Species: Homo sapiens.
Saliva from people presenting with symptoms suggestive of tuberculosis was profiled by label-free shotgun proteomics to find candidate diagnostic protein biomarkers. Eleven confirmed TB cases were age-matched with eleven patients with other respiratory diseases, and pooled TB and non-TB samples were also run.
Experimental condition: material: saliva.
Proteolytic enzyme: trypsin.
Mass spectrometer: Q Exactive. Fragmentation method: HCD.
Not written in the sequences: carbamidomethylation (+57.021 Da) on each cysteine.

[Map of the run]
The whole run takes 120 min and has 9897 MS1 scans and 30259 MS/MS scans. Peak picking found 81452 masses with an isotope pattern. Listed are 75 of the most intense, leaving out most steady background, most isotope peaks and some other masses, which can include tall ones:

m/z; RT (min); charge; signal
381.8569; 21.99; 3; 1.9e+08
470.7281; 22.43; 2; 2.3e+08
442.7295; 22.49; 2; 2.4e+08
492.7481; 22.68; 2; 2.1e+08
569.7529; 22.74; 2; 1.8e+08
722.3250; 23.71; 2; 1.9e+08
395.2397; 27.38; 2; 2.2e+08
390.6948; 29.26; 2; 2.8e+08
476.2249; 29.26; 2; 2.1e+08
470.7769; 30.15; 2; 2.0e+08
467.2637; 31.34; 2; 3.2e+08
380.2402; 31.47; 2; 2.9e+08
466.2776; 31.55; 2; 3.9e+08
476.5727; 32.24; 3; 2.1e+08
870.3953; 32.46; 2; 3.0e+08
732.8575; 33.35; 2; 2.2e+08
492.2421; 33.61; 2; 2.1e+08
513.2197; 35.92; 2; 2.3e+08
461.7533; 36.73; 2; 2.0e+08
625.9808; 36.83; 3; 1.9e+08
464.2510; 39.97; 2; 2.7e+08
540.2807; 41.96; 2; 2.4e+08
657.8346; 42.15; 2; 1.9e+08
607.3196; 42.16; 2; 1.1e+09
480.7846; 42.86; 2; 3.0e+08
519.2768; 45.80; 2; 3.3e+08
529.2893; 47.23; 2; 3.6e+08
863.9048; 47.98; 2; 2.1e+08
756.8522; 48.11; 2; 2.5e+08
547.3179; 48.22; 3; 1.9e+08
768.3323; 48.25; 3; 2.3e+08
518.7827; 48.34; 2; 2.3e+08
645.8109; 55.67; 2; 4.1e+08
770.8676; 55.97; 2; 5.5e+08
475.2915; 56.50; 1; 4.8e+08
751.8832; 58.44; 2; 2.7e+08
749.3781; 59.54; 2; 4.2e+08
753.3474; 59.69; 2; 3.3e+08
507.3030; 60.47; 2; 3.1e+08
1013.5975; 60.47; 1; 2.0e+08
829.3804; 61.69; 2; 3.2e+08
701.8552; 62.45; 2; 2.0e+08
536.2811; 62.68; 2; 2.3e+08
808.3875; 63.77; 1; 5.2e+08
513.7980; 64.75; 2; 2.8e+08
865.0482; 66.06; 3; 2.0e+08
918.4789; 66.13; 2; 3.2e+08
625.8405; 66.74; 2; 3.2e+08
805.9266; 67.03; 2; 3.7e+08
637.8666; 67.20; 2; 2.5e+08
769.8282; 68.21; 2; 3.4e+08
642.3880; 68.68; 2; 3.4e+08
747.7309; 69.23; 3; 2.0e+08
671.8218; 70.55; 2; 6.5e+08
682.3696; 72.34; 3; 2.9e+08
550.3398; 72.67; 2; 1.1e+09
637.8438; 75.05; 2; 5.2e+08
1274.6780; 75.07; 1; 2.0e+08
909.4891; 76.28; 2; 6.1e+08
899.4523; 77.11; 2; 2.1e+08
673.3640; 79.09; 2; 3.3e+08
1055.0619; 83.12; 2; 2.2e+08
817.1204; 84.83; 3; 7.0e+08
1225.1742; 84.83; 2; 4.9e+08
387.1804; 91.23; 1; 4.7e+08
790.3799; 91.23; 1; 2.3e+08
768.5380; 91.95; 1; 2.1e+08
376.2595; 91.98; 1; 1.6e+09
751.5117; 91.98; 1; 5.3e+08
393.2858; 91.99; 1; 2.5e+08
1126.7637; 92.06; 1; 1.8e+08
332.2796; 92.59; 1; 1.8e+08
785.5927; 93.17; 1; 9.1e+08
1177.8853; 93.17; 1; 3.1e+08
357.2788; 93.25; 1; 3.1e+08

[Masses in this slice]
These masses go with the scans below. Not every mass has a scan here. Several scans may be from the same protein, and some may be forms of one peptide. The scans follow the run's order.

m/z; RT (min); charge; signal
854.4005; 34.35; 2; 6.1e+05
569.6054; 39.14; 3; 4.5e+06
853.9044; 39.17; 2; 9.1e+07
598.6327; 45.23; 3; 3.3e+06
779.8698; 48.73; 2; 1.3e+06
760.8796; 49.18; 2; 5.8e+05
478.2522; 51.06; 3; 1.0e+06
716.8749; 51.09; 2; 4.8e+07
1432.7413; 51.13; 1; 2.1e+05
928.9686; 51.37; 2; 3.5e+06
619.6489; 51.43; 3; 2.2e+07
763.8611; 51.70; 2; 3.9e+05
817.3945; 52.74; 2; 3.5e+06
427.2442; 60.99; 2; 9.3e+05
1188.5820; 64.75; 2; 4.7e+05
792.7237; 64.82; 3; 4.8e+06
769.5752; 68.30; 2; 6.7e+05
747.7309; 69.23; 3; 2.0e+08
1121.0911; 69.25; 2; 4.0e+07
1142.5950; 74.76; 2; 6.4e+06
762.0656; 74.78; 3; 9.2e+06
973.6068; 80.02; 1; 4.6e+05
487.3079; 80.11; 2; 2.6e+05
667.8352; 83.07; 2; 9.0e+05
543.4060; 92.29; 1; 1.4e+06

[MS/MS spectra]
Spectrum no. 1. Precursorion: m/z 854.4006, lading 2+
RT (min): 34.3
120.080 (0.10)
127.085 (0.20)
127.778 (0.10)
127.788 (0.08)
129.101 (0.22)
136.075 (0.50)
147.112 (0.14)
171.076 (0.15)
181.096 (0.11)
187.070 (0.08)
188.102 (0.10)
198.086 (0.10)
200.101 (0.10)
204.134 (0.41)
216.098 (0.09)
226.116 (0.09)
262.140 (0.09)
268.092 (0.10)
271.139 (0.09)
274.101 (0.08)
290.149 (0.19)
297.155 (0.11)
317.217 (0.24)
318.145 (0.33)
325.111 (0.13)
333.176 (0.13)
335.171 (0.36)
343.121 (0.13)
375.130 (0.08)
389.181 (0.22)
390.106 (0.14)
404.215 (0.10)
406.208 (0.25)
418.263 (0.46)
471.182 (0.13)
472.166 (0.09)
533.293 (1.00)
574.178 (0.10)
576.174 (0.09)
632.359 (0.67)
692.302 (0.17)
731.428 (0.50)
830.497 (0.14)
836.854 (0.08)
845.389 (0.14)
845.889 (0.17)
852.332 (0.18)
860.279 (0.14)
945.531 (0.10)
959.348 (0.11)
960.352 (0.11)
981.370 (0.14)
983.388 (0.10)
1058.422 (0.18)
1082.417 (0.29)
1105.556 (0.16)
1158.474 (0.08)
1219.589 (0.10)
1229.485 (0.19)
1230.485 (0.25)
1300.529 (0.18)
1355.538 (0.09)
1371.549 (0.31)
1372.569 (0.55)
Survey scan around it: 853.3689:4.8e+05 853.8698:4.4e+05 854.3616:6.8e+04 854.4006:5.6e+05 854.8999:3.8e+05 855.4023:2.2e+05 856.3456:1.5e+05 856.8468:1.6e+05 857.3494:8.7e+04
Sequence: QSSGENCDVVVN[+0.9840]TLGK
Conf.: 90%
Fragment matches:
* 129.101 = y1-18
* 147.112 = y1
* 187.070 = internal GE
* 188.102 = a2
* 198.086 = b2-18
* 204.134 = y2
* 216.098 = b2
* 274.101 = internal SGE
* 317.217 = y3
* 343.121 = b4-17
* 375.130 = internal CDV
* 390.106 = internal NCD
* 418.263 = y4
* 471.182 = b5-18
* 472.166 = b5-17
* 533.293 = y5
* 632.359 = y6
* 731.428 = y7
* 830.497 = y8
* 845.389 = p-18^2+
* 845.889 = p-17^2+
* 860.279 = b8-18
* 945.531 = y9
* 959.348 = b9-18
* 960.352 = b9-18 iso1
* 1058.422 = b10-18
* 1105.556 = y10
* 1158.474 = b11-17
* 1219.589 = y11

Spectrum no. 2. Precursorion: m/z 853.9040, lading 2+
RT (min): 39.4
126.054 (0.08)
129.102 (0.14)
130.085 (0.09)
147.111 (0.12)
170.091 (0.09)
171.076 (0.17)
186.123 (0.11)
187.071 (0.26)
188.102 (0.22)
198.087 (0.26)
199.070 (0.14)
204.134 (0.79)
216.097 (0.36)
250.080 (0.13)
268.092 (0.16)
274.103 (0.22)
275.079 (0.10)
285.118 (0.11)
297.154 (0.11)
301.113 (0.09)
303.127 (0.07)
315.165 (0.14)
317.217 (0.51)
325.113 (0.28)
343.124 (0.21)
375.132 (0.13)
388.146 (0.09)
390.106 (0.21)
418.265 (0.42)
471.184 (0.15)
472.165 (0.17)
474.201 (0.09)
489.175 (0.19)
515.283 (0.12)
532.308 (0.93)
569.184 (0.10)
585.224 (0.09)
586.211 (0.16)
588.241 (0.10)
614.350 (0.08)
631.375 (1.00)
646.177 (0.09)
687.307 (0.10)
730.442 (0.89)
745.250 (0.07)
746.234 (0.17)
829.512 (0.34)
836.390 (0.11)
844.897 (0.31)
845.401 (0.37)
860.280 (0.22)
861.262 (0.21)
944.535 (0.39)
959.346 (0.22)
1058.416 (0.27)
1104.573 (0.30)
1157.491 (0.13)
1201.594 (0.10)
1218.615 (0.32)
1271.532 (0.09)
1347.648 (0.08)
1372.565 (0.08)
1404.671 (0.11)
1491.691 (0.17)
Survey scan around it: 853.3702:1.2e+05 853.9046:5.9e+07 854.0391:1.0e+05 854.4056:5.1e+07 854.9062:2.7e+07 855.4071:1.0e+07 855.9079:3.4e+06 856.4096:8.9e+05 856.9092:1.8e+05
Compared with scan 1, the neutral mass is about 0.99 Da lighter. Recurring here: that scan's b2, y1, y2, y3 and y4. Shifted by that mass: that scan's y5 to 532.308, y6 to 631.375, y7 to 730.442, y8 to 829.512, y9 to 944.535.
Sequence: QSSGENCDVVVNTLGK
Conf.: 99%
Fragment matches:
* 129.102 = y1-18
* 130.085 = y1-17
* 147.111 = y1
* 186.123 = y2-18
* 187.071 = internal GE
* 188.102 = a2
* 198.087 = b2-18
* 199.070 = b2-17
* 204.134 = y2
* 216.097 = b2
* 274.103 = internal SGE
* 275.079 = internal NC
* 285.118 = b3-18
* 297.154 = internal VNT-18
* 301.113 = internal GEN
* 303.127 = b3
* 315.165 = internal VNT
* 317.217 = y3
* 343.124 = b4-17
* 375.132 = internal CDV
* 388.146 = internal SGEN
* 390.106 = internal NCD
* 418.265 = y4
* 471.184 = b5-18
* 472.165 = b5-17
* 474.201 = internal CDVV
* 489.175 = internal NCDV
* 515.283 = y5-17
* 532.308 = y5
* 585.224 = b6-18
* 586.211 = b6-17
* 614.350 = y6-17
* 631.375 = y6
* 730.442 = y7
* 745.250 = b7-18
* 746.234 = b7-17
* 829.512 = y8
* 844.897 = p-18^2+
* 845.401 = p-18^2+ iso1
* 860.280 = b8-18
* 861.262 = b8-17
* 944.535 = y9
* 959.346 = b9-18
* 1058.416 = b10-18
* 1104.573 = y10
* 1157.491 = b11-18
* 1201.594 = y11-17
* 1218.615 = y11
* 1271.532 = b12-18
* 1347.648 = y12
* 1372.565 = b13-18
* 1404.671 = y13
* 1491.691 = y14

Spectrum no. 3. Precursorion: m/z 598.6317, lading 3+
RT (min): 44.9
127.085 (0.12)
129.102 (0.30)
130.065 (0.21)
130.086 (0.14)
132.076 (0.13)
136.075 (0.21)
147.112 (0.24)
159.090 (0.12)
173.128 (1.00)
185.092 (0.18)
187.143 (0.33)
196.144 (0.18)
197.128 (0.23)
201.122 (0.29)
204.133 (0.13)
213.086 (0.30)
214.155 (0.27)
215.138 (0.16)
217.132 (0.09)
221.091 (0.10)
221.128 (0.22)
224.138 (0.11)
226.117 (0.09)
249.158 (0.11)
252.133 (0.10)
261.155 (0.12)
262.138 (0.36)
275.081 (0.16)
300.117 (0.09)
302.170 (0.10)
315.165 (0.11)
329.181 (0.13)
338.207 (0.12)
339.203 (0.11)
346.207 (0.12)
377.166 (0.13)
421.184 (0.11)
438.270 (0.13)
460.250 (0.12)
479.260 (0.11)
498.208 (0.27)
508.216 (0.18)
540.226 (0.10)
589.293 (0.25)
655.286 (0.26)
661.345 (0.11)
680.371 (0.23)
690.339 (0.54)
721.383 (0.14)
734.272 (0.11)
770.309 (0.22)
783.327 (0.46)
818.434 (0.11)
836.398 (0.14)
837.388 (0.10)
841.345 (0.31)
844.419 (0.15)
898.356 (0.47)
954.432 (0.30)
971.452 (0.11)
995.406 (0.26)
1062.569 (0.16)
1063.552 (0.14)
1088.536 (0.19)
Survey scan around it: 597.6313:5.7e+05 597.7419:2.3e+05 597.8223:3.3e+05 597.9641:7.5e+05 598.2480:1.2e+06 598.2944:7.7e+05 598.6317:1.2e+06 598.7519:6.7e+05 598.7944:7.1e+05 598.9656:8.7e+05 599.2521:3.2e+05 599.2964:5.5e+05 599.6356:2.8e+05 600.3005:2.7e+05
Sequence: no confident match

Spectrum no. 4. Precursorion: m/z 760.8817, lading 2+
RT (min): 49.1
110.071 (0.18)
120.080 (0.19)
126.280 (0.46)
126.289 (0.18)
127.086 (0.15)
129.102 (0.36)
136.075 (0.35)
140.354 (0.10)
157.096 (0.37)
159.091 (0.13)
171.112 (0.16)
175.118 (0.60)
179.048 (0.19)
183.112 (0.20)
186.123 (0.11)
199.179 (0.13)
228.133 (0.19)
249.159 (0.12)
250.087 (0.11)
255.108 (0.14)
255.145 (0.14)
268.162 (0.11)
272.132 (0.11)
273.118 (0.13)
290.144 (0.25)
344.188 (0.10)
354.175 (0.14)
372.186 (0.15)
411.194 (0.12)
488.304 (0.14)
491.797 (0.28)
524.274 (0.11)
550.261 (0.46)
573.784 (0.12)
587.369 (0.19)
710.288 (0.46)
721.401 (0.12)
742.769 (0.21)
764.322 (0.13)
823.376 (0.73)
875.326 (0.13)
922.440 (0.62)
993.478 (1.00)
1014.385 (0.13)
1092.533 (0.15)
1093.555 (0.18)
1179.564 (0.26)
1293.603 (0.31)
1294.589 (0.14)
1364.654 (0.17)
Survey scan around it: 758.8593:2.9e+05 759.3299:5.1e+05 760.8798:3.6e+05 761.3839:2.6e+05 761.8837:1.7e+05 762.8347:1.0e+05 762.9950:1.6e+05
Sequence: GVAGGSVAVLCPYN[+0.9840]R
Conf.: 98%
Fragment matches:
* 129.102 = a2
* 136.075 = Imm-Y
* 157.096 = b2
* 171.112 = internal VA
* 175.118 = y1
* 228.133 = b3
* 272.132 = y2-18
* 273.118 = y2-17
* 290.144 = y2
* 411.194 = b6-18
* 550.261 = y4
* 710.288 = y5
* 823.376 = y6
* 922.440 = y7
* 993.478 = y8
* 1092.533 = y9
* 1179.564 = y10
* 1364.654 = y13

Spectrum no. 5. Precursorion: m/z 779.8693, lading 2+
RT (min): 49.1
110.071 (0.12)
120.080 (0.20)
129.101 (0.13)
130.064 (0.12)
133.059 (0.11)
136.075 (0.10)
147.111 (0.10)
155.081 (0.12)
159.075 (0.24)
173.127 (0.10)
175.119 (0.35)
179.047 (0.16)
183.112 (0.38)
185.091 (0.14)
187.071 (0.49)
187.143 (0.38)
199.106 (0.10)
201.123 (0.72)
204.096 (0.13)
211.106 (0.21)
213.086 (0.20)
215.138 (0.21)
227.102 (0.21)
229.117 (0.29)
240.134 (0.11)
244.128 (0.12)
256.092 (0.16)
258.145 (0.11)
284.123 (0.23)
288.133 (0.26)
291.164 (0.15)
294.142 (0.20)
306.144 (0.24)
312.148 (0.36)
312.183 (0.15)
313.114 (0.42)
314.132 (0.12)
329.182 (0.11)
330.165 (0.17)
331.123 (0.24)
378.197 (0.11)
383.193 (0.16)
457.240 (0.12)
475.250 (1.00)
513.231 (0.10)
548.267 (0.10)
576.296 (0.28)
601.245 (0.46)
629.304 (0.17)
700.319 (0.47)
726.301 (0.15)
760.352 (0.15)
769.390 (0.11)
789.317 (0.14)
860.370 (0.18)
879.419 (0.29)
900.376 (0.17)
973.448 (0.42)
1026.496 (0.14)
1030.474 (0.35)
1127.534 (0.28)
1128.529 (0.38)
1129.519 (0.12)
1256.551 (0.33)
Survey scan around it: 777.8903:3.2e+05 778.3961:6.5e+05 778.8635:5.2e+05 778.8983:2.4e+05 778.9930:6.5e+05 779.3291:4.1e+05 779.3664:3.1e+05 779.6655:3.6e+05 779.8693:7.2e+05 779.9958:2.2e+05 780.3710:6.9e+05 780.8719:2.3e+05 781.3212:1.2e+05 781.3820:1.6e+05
Sequence: GSVTFHCALGPEVAN
Conf.: 99%
Fragment matches:
* 110.071 = Imm-H
* 120.080 = Imm-F
* 133.059 = y1
* 187.071 = y2-17
* 204.096 = y2
* 244.128 = b3
* 629.304 = b6
* 860.370 = b8
* 973.448 = b9
* 1030.474 = b10
* 1127.534 = b11
* 1128.529 = b11 iso1
* 1256.551 = b12

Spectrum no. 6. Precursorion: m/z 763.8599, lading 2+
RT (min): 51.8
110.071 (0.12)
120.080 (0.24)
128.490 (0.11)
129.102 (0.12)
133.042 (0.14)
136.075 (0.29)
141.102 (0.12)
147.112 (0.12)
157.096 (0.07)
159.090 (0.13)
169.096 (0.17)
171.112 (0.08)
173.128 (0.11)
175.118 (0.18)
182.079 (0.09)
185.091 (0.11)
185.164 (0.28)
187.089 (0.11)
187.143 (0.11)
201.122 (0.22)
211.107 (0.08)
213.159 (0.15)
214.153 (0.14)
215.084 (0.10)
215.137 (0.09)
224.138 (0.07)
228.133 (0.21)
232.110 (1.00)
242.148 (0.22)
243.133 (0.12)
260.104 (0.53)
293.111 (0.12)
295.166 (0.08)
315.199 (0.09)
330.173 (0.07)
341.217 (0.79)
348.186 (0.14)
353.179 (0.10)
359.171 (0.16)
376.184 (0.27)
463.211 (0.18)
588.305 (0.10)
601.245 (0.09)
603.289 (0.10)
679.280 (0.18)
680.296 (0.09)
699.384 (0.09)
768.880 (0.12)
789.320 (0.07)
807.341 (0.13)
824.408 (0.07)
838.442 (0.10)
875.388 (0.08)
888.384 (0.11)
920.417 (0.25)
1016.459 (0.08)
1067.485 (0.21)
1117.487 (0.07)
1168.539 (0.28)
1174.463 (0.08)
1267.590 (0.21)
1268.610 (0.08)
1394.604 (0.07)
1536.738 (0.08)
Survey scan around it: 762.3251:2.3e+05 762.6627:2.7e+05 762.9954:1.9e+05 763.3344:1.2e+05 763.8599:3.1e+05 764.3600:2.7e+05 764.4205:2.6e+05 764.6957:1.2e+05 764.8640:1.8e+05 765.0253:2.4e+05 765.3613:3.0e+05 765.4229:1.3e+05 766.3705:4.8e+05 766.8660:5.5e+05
Sequence: CVVTFLQSEDGSGK
Conf.: 99%
Fragment matches:
* 120.080 = Imm-F
* 129.102 = y1-18
* 133.042 = a1
* 147.112 = y1
* 232.110 = a2
* 260.104 = b2
* 330.173 = y4-18
* 348.186 = y4
* 359.171 = b3
* 463.211 = y5
* 679.280 = y7
* 789.320 = y8-18
* 807.341 = y8
* 920.417 = y9
* 1067.485 = y10
* 1168.539 = y11
* 1267.590 = y12

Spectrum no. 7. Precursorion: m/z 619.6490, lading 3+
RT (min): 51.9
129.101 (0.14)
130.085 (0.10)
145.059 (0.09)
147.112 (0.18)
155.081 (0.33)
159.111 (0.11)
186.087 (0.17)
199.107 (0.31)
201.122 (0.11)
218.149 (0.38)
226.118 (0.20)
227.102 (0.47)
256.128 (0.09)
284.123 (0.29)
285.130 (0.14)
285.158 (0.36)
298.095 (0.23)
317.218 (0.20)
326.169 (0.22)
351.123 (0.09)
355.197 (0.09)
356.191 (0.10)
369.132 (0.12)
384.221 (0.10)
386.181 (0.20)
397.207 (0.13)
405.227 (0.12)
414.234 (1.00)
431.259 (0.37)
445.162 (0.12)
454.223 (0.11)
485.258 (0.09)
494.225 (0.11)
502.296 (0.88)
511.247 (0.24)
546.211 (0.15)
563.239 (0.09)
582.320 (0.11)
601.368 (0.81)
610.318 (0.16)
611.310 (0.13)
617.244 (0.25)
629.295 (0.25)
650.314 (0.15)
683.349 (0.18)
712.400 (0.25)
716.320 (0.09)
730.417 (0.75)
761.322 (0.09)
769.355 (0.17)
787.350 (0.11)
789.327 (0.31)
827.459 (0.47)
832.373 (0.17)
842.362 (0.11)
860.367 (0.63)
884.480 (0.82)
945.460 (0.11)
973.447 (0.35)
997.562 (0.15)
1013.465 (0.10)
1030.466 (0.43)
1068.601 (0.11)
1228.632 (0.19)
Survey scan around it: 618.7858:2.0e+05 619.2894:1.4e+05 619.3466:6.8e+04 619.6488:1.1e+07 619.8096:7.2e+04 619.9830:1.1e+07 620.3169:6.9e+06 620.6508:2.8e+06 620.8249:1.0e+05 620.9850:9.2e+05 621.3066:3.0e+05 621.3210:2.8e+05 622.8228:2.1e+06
Against scan 5, this peptide measures about 298.20 Da heavier. Shared peaks include scan 5's b6, b8, b9 and b10. Moved by the same mass: that scan's y1 to 431.259 (y4 here), y2 to 502.296 (y5 here).
Sequence: GSVTFHCALGPEVANVAK
Conf.: 99%
Fragment matches:
* 129.101 = y1-18
* 130.085 = y1-17
* 145.059 = b2
* 147.112 = y1
* 155.081 = internal GP
* 159.111 = y3^2+
* 186.087 = internal AN
* 199.107 = internal PE-28
* 201.122 = y2-17
* 218.149 = y2
* 226.118 = b3-18
* 227.102 = internal PE
* 284.123 = internal GPE
* 298.095 = internal HC
* 317.218 = y3
* 326.169 = internal PEV
* 356.191 = internal ANVA
* 369.132 = internal HCA
* 384.221 = internal VANV
* 386.181 = internal TFH
* 397.207 = internal LGPE
* 405.227 = y8-18^2+
* 414.234 = y8^2+
* 431.259 = y4
* 445.162 = internal FHC
* 502.296 = y5
* 511.247 = internal PEVAN
* 546.211 = internal TFHC
* 601.368 = y6
* 610.318 = internal PEVANV
* 629.295 = b6
* 683.349 = y13^2+
* 712.400 = y7-18
* 789.327 = b7
* 827.459 = y8
* 832.373 = a8
* 842.362 = b8-18
* 860.367 = b8
* 884.480 = y9
* 945.460 = a9
* 973.447 = b9
* 997.562 = y10
* 1030.466 = b10
* 1068.601 = y11
* 1228.632 = y12

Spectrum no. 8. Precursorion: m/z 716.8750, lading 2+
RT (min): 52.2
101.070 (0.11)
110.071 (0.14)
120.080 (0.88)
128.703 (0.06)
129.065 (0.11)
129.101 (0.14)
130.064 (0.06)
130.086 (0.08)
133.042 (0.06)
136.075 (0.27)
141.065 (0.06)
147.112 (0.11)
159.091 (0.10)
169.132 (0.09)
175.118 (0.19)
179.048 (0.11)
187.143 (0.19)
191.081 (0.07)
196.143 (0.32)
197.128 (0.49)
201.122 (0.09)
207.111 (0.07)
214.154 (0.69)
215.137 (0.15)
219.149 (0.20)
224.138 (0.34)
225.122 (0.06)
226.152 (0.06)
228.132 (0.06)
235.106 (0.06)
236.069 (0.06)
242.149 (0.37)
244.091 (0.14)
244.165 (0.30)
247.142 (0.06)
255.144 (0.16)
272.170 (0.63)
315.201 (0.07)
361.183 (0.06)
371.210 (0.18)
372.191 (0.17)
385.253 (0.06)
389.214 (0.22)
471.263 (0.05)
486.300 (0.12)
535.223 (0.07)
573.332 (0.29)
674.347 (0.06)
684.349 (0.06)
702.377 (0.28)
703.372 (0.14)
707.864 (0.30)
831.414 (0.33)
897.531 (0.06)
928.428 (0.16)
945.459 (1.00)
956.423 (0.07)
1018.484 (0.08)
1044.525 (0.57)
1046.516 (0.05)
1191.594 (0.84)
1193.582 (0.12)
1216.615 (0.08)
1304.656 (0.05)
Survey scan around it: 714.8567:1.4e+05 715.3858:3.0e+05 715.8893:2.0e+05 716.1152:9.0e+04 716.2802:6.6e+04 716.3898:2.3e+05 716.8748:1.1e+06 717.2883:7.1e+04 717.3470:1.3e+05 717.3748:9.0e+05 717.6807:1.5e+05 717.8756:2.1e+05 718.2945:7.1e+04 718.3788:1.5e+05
Sequence: QLFVNEESTIPR
Conf.: 99%
Fragment matches:
* 101.070 = a1
* 120.080 = Imm-F
* 175.118 = y1
* 187.143 = internal TI-28
* 197.128 = internal TI-18
* 214.154 = a2
* 215.137 = internal TI
* 219.149 = internal FV-28
* 224.138 = b2-18
* 225.122 = b2-17
* 242.149 = b2
* 244.091 = internal NE
* 247.142 = internal FV
* 255.144 = y2-17
* 272.170 = y2
* 361.183 = internal FVN
* 371.210 = b3-18
* 372.191 = b3-17
* 385.253 = y3
* 389.214 = b3
* 471.263 = b4-17
* 486.300 = y4
* 573.332 = y5
* 702.377 = y6
* 707.864 = p-18^2+
* 831.414 = y7
* 928.428 = y8-17
* 945.459 = y8
* 1044.525 = y9
* 1191.594 = y10

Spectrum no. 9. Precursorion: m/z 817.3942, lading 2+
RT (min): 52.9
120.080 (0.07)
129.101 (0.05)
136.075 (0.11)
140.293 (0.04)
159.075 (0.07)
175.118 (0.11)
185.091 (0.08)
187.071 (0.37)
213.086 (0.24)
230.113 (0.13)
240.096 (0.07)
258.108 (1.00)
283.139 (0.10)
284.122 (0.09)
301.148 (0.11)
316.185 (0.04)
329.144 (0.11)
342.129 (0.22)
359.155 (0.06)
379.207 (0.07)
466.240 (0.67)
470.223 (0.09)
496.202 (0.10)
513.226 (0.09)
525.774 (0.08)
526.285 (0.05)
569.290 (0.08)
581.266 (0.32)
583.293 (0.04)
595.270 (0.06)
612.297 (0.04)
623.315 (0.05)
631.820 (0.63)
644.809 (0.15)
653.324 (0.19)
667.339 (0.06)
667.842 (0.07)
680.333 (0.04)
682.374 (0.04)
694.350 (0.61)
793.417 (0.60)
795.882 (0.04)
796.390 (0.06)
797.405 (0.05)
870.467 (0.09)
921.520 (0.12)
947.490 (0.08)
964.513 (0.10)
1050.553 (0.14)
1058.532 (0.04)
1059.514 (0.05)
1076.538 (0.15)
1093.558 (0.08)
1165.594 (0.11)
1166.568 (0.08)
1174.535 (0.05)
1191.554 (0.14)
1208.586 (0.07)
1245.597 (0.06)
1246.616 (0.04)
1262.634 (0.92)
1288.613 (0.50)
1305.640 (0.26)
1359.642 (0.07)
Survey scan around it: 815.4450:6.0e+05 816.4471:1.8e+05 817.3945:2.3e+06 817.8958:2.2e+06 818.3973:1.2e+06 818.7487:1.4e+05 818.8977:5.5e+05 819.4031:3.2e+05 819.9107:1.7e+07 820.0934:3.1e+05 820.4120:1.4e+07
Sequence: no confident match

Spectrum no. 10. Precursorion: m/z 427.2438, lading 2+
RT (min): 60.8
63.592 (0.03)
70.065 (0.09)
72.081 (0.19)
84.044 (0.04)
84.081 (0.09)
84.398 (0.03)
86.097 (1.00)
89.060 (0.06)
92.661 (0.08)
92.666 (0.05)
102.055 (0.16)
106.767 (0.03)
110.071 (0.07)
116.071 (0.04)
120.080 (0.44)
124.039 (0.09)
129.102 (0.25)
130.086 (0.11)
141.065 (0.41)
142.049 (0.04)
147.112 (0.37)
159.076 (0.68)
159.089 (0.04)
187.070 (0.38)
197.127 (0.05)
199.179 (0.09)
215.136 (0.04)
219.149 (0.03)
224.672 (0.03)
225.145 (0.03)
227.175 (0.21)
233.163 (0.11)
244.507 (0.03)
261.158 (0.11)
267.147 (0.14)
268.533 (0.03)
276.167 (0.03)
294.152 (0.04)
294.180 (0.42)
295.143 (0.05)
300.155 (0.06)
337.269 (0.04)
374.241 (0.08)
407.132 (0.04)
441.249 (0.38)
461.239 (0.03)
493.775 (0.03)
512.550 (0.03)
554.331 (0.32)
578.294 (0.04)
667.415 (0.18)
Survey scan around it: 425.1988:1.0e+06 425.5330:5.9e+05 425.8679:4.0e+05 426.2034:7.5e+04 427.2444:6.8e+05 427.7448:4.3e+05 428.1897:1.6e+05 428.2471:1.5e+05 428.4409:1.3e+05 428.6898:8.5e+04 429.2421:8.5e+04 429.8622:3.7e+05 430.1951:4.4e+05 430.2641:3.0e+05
Sequence: GEILFFK
Conf.: 99%
Fragment matches:
* 84.044 = Imm-E-18
* 84.081 = Imm-K-17
* 86.097 = Imm-L/I
* 102.055 = Imm-E
* 120.080 = Imm-F
* 129.102 = y1-18
* 130.086 = y1-17
* 147.112 = y1
* 159.076 = a2
* 187.070 = b2
* 199.179 = internal IL-28
* 227.175 = internal IL
* 233.163 = internal LF-28
* 261.158 = internal LF
* 267.147 = internal FF-28
* 276.167 = y2-18
* 294.180 = y2
* 295.143 = internal FF
* 300.155 = b3
* 374.241 = internal ILF
* 441.249 = y3
* 554.331 = y4
* 667.415 = y5

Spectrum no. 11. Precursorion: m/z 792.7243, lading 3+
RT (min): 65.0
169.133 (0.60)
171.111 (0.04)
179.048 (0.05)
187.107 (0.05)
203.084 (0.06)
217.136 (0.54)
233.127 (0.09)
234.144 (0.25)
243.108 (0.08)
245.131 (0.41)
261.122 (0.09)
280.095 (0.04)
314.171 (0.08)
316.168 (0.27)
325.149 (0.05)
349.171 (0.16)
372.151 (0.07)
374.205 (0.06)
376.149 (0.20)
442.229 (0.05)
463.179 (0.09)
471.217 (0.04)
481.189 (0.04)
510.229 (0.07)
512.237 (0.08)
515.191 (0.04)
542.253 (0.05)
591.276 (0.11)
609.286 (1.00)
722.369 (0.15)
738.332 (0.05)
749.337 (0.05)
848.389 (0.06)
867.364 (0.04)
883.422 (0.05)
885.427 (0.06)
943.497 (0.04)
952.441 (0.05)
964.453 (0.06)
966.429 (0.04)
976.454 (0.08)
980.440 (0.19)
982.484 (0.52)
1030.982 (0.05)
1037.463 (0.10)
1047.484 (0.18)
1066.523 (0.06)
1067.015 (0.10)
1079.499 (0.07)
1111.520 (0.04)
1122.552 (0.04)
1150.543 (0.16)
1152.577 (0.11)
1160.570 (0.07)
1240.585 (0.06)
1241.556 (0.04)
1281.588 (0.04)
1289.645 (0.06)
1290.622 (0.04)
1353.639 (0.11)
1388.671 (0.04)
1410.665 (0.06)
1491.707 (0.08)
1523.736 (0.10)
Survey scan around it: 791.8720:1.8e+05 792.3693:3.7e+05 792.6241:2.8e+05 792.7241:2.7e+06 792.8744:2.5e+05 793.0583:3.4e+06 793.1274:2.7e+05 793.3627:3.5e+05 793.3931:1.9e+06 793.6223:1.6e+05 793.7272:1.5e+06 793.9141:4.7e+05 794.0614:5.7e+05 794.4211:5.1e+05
Sequence: LMAVNQEVSDHGLPYLPYDSK
Conf.: 99%
Fragment matches:
* 171.111 = internal AV
* 187.107 = internal VS
* 203.084 = internal MA
* 217.136 = a2
* 233.127 = internal PY-28
* 234.144 = y2
* 243.108 = internal NQ
* 245.131 = b2
* 261.122 = internal PY
* 316.168 = b3
* 349.171 = y3
* 372.151 = internal NQE
* 374.205 = internal LPY
* 376.149 = internal PYD
* 463.179 = internal PYDS
* 471.217 = internal VNQE
* 512.237 = y4
* 591.276 = y5-18
* 609.286 = y5
* 722.369 = y6
* 885.427 = y7
* 982.484 = y8
* 1030.982 = y18^2+
* 1066.523 = y19^2+
* 1152.577 = y10
* 1281.588 = b12
* 1289.645 = y11
* 1491.707 = b14

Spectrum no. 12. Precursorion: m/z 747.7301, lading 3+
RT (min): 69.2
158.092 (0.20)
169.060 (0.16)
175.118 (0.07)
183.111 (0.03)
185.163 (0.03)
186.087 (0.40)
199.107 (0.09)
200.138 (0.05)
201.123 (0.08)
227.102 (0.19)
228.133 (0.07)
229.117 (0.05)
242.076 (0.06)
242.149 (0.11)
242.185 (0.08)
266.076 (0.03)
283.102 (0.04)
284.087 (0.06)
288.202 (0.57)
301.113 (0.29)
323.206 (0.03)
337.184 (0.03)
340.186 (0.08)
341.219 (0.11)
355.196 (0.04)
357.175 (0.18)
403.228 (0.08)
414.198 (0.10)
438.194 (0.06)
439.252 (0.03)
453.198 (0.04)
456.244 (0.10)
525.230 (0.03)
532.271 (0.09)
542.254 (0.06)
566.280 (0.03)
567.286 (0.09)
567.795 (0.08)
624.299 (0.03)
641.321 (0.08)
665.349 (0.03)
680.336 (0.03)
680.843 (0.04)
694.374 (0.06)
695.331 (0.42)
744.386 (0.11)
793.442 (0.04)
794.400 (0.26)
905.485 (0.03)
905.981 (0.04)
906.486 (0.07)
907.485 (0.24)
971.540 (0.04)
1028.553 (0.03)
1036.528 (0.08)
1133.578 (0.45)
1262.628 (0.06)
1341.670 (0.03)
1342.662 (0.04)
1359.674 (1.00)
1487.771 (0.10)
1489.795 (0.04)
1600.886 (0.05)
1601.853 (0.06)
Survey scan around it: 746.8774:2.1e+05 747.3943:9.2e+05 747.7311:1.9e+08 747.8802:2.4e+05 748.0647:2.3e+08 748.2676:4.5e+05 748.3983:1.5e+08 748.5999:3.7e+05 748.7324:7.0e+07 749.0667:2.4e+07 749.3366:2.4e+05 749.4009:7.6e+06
Sequence: NADLQVLKPEPELVYEDLR
Conf.: 99%
Fragment matches:
* 158.092 = a2
* 169.060 = b2-17
* 175.118 = y1
* 186.087 = b2
* 199.107 = internal PE-28
* 200.138 = internal QV-28
* 201.123 = internal DL-28
* 227.102 = internal PE
* 228.133 = internal QV
* 229.117 = internal DL
* 242.149 = internal LQ
* 242.185 = internal LK
* 283.102 = b3-18
* 284.087 = b3-17
* 288.202 = y2
* 301.113 = b3
* 337.184 = internal KPE-18
* 340.186 = internal PEL
* 341.219 = internal LQV
* 355.196 = internal KPE
* 357.175 = internal DLQ
* 403.228 = y3
* 414.198 = b4
* 439.252 = internal PELV
* 453.198 = internal PEPE
* 456.244 = internal DLQV
* 525.230 = b5-17
* 532.271 = y4
* 542.254 = b5
* 566.280 = internal PEPEL
* 624.299 = b6-17
* 641.321 = b6
* 665.349 = internal PEPELV
* 680.336 = y11^2+
* 680.843 = y11^2+ iso1
* 695.331 = y5
* 744.386 = y12^2+
* 794.400 = y6
* 905.485 = y15-18^2+
* 905.981 = y15-17^2+
* 906.486 = y15-17^2+ iso1
* 907.485 = y7
* 1028.553 = y17^2+
* 1036.528 = y8
* 1133.578 = y9
* 1262.628 = y10
* 1341.670 = y11-18
* 1342.662 = y11-18 iso1
* 1359.674 = y11
* 1487.771 = y12

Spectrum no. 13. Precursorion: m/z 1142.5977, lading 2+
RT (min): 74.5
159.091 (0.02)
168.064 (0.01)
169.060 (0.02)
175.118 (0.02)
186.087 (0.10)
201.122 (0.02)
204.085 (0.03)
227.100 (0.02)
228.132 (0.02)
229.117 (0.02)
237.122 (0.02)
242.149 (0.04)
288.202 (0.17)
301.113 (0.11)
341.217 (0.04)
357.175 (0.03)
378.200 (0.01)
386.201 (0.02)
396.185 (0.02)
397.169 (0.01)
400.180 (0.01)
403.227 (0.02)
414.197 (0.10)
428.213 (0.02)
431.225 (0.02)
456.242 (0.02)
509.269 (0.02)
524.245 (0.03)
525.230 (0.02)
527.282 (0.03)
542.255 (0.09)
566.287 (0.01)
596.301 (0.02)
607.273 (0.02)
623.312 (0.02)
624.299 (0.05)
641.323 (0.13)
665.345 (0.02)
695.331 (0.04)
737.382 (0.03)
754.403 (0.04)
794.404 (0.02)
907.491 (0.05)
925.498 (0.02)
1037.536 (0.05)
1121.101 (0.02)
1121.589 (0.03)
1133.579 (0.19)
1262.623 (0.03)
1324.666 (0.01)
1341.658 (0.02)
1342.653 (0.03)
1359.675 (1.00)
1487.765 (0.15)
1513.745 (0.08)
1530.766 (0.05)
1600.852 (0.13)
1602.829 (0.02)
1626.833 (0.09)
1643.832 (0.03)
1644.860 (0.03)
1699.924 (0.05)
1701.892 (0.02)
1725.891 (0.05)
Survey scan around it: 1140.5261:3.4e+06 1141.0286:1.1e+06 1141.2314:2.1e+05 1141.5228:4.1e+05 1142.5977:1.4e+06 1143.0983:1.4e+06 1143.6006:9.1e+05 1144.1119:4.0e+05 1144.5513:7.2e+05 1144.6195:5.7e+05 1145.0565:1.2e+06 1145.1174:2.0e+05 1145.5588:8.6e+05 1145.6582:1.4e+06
Relative to scan 12, the neutral mass is about 43.01 Da heavier. Shared peaks include that scan's y2, y3, y5, y6, y7, y9, y10 and y11. Shifted by that mass: that scan's y12 to 1530.766.
Sequence: NADLQVLK[+43.0058]PEPELVYEDLR
Conf.: 90%
Fragment matches:
* 169.060 = b2-17
* 175.118 = y1
* 186.087 = b2
* 201.122 = internal DL-28
* 227.100 = internal PE
* 228.132 = internal QV
* 229.117 = internal DL
* 242.149 = internal LQ
* 288.202 = y2
* 301.113 = b3
* 341.217 = internal LQV
* 357.175 = internal DLQ
* 386.201 = y3-17
* 396.185 = b4-18
* 397.169 = b4-17
* 403.227 = y3
* 414.197 = b4
* 428.213 = internal ADLQ
* 456.242 = internal DLQV
* 524.245 = b5-18
* 525.230 = b5-17
* 542.255 = b5
* 623.312 = b6-18
* 624.299 = b6-17
* 641.323 = b6
* 665.345 = internal PEPELV
* 695.331 = y5
* 737.382 = b7-17
* 754.403 = b7
* 794.404 = y6
* 907.491 = y7
* 925.498 = b8
* 1133.579 = y9
* 1262.623 = y10
* 1341.658 = y11-18
* 1342.653 = y11-17
* 1359.675 = y11
* 1513.745 = y12-17
* 1530.766 = y12
* 1626.833 = y13-17
* 1643.832 = y13
* 1725.891 = y14-17

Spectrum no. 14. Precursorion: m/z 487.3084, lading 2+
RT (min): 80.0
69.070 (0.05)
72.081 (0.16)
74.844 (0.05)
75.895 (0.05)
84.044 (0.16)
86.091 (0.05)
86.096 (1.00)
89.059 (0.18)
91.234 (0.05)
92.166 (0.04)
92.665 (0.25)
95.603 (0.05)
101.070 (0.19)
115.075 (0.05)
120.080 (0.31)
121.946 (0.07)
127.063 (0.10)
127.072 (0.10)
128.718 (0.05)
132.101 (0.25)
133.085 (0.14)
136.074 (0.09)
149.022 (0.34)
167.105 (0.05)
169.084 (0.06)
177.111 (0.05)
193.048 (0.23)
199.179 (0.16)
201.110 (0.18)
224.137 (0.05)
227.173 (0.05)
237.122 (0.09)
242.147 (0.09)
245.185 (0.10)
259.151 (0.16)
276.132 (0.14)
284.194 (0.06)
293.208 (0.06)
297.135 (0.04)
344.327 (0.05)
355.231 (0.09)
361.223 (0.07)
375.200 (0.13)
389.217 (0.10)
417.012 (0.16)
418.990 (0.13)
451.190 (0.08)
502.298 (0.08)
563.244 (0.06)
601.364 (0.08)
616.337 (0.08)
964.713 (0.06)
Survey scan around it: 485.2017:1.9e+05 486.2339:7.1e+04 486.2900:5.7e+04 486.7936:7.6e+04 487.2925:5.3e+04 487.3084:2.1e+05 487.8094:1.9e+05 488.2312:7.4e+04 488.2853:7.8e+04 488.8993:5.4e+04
Sequence: ILGAFVQII
Conf.: 95%
Fragment matches:
* 72.081 = Imm-V
* 84.044 = Imm-Q-17
* 86.096 = Imm-L/I
* 101.070 = Imm-Q
* 120.080 = Imm-F
* 132.101 = y1
* 199.179 = a2
* 227.173 = b2
* 242.147 = internal LGA
* 245.185 = y2
* 276.132 = internal GAF
* 284.194 = b3
* 355.231 = b4
* 375.200 = internal FVQ
* 389.217 = internal LGAF
* 502.298 = b5
* 601.364 = b6

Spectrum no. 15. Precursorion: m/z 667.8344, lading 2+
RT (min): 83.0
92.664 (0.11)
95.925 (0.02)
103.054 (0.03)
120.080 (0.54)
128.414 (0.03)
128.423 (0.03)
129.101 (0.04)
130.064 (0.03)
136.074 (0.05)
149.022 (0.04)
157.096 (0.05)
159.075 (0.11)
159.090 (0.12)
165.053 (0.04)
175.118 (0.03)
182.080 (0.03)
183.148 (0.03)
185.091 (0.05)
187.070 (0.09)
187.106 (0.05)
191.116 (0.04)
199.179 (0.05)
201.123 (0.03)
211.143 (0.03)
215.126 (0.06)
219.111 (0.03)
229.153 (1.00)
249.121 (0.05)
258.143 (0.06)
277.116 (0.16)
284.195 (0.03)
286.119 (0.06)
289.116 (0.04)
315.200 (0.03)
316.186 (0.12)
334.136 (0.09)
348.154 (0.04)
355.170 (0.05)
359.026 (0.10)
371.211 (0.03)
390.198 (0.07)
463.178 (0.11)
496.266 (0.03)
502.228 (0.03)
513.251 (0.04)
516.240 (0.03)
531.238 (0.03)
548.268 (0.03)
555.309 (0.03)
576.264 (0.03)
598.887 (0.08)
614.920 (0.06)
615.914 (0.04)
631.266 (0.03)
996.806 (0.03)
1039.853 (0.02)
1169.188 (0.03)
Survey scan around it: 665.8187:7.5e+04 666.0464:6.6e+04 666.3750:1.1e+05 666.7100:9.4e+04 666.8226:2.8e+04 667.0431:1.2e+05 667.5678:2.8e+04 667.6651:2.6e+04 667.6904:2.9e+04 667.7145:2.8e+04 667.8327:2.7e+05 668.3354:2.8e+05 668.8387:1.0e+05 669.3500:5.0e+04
Sequence: DAFELWSVASPL
Conf.: 99%
Fragment matches:
* 120.080 = Imm-F
* 157.096 = internal SP-28
* 159.075 = a2
* 159.090 = Imm-W
* 185.091 = internal SP
* 187.070 = b2
* 187.106 = internal SV
* 191.116 = internal AF-28
* 211.143 = y2-18
* 219.111 = internal AF
* 229.153 = y2
* 249.121 = internal FE-28
* 258.143 = internal SVA
* 277.116 = internal FE
* 316.186 = y3
* 334.136 = b3
* 348.154 = internal AFE
* 390.198 = internal FEL
* 463.178 = b4
* 516.240 = internal ELWS
* 548.268 = a5
* 555.309 = y6-18
* 576.264 = b5

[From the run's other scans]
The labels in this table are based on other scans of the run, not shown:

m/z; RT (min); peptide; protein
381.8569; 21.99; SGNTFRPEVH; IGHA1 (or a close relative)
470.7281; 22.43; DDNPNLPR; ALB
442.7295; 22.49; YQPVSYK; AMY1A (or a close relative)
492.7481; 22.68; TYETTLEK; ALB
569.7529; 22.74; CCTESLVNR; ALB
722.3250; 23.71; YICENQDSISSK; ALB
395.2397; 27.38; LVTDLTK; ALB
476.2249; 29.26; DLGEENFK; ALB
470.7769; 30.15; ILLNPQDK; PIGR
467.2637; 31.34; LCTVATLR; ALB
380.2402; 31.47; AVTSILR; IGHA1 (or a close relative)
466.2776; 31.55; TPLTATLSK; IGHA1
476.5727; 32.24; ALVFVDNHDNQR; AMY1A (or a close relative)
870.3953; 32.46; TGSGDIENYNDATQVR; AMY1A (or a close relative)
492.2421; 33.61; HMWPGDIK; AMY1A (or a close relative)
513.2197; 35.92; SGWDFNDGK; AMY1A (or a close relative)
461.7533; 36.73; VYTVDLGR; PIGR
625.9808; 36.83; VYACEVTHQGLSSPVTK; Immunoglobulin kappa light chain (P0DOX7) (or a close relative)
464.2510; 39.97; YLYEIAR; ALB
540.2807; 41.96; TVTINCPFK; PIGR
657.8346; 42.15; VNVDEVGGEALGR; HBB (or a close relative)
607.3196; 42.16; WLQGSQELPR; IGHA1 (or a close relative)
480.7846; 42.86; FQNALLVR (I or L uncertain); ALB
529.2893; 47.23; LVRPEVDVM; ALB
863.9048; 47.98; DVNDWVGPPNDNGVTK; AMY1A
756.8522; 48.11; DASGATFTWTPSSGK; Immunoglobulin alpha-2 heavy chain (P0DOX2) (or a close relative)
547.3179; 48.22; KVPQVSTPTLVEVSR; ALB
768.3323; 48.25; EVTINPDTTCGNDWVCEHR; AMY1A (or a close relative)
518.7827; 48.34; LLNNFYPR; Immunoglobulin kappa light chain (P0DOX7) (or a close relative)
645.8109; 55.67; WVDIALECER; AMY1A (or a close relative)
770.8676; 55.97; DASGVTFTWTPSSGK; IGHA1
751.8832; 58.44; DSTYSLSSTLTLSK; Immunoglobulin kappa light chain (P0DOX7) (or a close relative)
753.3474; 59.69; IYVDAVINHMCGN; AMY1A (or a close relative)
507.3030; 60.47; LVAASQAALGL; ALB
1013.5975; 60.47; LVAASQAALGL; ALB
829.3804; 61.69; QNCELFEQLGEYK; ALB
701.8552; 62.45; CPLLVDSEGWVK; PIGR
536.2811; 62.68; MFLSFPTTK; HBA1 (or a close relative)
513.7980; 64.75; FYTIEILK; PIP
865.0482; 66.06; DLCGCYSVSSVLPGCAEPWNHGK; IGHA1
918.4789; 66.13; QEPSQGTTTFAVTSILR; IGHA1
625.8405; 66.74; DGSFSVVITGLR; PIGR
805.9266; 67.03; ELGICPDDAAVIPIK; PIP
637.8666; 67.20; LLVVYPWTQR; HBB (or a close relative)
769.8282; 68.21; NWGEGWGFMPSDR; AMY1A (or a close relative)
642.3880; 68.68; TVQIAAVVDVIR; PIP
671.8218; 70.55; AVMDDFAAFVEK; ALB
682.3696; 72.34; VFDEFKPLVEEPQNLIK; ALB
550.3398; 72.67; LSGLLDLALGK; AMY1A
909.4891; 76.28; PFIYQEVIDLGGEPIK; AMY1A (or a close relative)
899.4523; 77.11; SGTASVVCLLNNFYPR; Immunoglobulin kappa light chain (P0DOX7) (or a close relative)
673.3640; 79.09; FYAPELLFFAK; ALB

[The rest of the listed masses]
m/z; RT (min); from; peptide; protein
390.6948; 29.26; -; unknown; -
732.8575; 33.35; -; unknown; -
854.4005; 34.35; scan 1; QSSGENCDVVVN[+0.9840]TLGK; PIGR
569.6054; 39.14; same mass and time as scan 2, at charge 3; QSSGENCDVVVNTLGK; PIGR
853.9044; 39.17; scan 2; QSSGENCDVVVNTLGK; PIGR
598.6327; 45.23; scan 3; unknown; -
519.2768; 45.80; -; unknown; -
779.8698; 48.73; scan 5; GSVTFHCALGPEVAN; PIGR
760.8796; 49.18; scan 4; GVAGGSVAVLCPYN[+0.9840]R; PIGR
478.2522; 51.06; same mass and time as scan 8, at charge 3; QLFVNEESTIPR; PIGR
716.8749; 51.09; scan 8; QLFVNEESTIPR; PIGR
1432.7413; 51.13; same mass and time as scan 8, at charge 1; QLFVNEESTIPR; PIGR
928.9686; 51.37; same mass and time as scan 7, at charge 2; GSVTFHCALGPEVANVAK; PIGR
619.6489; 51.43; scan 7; GSVTFHCALGPEVANVAK; PIGR
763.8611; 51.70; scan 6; CVVTFLQSEDGSGK; HK3
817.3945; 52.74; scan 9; unknown; -
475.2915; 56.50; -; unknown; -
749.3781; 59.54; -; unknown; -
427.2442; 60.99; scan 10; GEILFFK; MMP8
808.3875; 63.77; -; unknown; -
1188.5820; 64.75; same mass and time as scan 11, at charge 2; LMAVNQEVSDHGLPYLPYDSK; LPO
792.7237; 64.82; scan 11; LMAVNQEVSDHGLPYLPYDSK; LPO
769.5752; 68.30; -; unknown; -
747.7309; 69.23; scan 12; NADLQVLKPEPELVYEDLR; PIGR
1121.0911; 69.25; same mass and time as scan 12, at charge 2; NADLQVLKPEPELVYEDLR; PIGR
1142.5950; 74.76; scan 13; NADLQVLK[+43.0058]PEPELVYEDLR; PIGR
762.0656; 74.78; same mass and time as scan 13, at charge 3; NADLQVLK[+43.0058]PEPELVYEDLR; PIGR
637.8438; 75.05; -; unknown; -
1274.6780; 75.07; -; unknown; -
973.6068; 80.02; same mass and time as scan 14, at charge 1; ILGAFVQII; LPO
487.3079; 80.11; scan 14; ILGAFVQII; LPO
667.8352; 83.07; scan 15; DAFELWSVASPL; MMP8
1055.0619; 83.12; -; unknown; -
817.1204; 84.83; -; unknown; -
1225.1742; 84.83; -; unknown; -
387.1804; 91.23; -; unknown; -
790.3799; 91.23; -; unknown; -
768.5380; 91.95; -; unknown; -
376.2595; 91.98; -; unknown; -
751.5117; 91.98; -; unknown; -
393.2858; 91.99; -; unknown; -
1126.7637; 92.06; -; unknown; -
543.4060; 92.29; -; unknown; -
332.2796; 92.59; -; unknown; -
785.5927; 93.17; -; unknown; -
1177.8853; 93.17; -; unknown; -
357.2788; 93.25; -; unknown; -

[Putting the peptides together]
- Scans 1, 2, 4, 5, 7, 8, 12 and 13: 6 peptides of Polymeric immunoglobulin receptor (PIGR, P01833). These scans cover residues 232-268, 273-288, 343-354 and 361-375 of its 764 residues.
- Scans 10 and 15: 2 peptides of Neutrophil collagenase (MMP8, P22894). These scans cover residues 135-146 and 293-299 of its 467 residues.
- Scans 11 and 14: 2 peptides of Lactoperoxidase (LPO, P22079). These scans cover residues 329-349 and 416-424 of its 712 residues.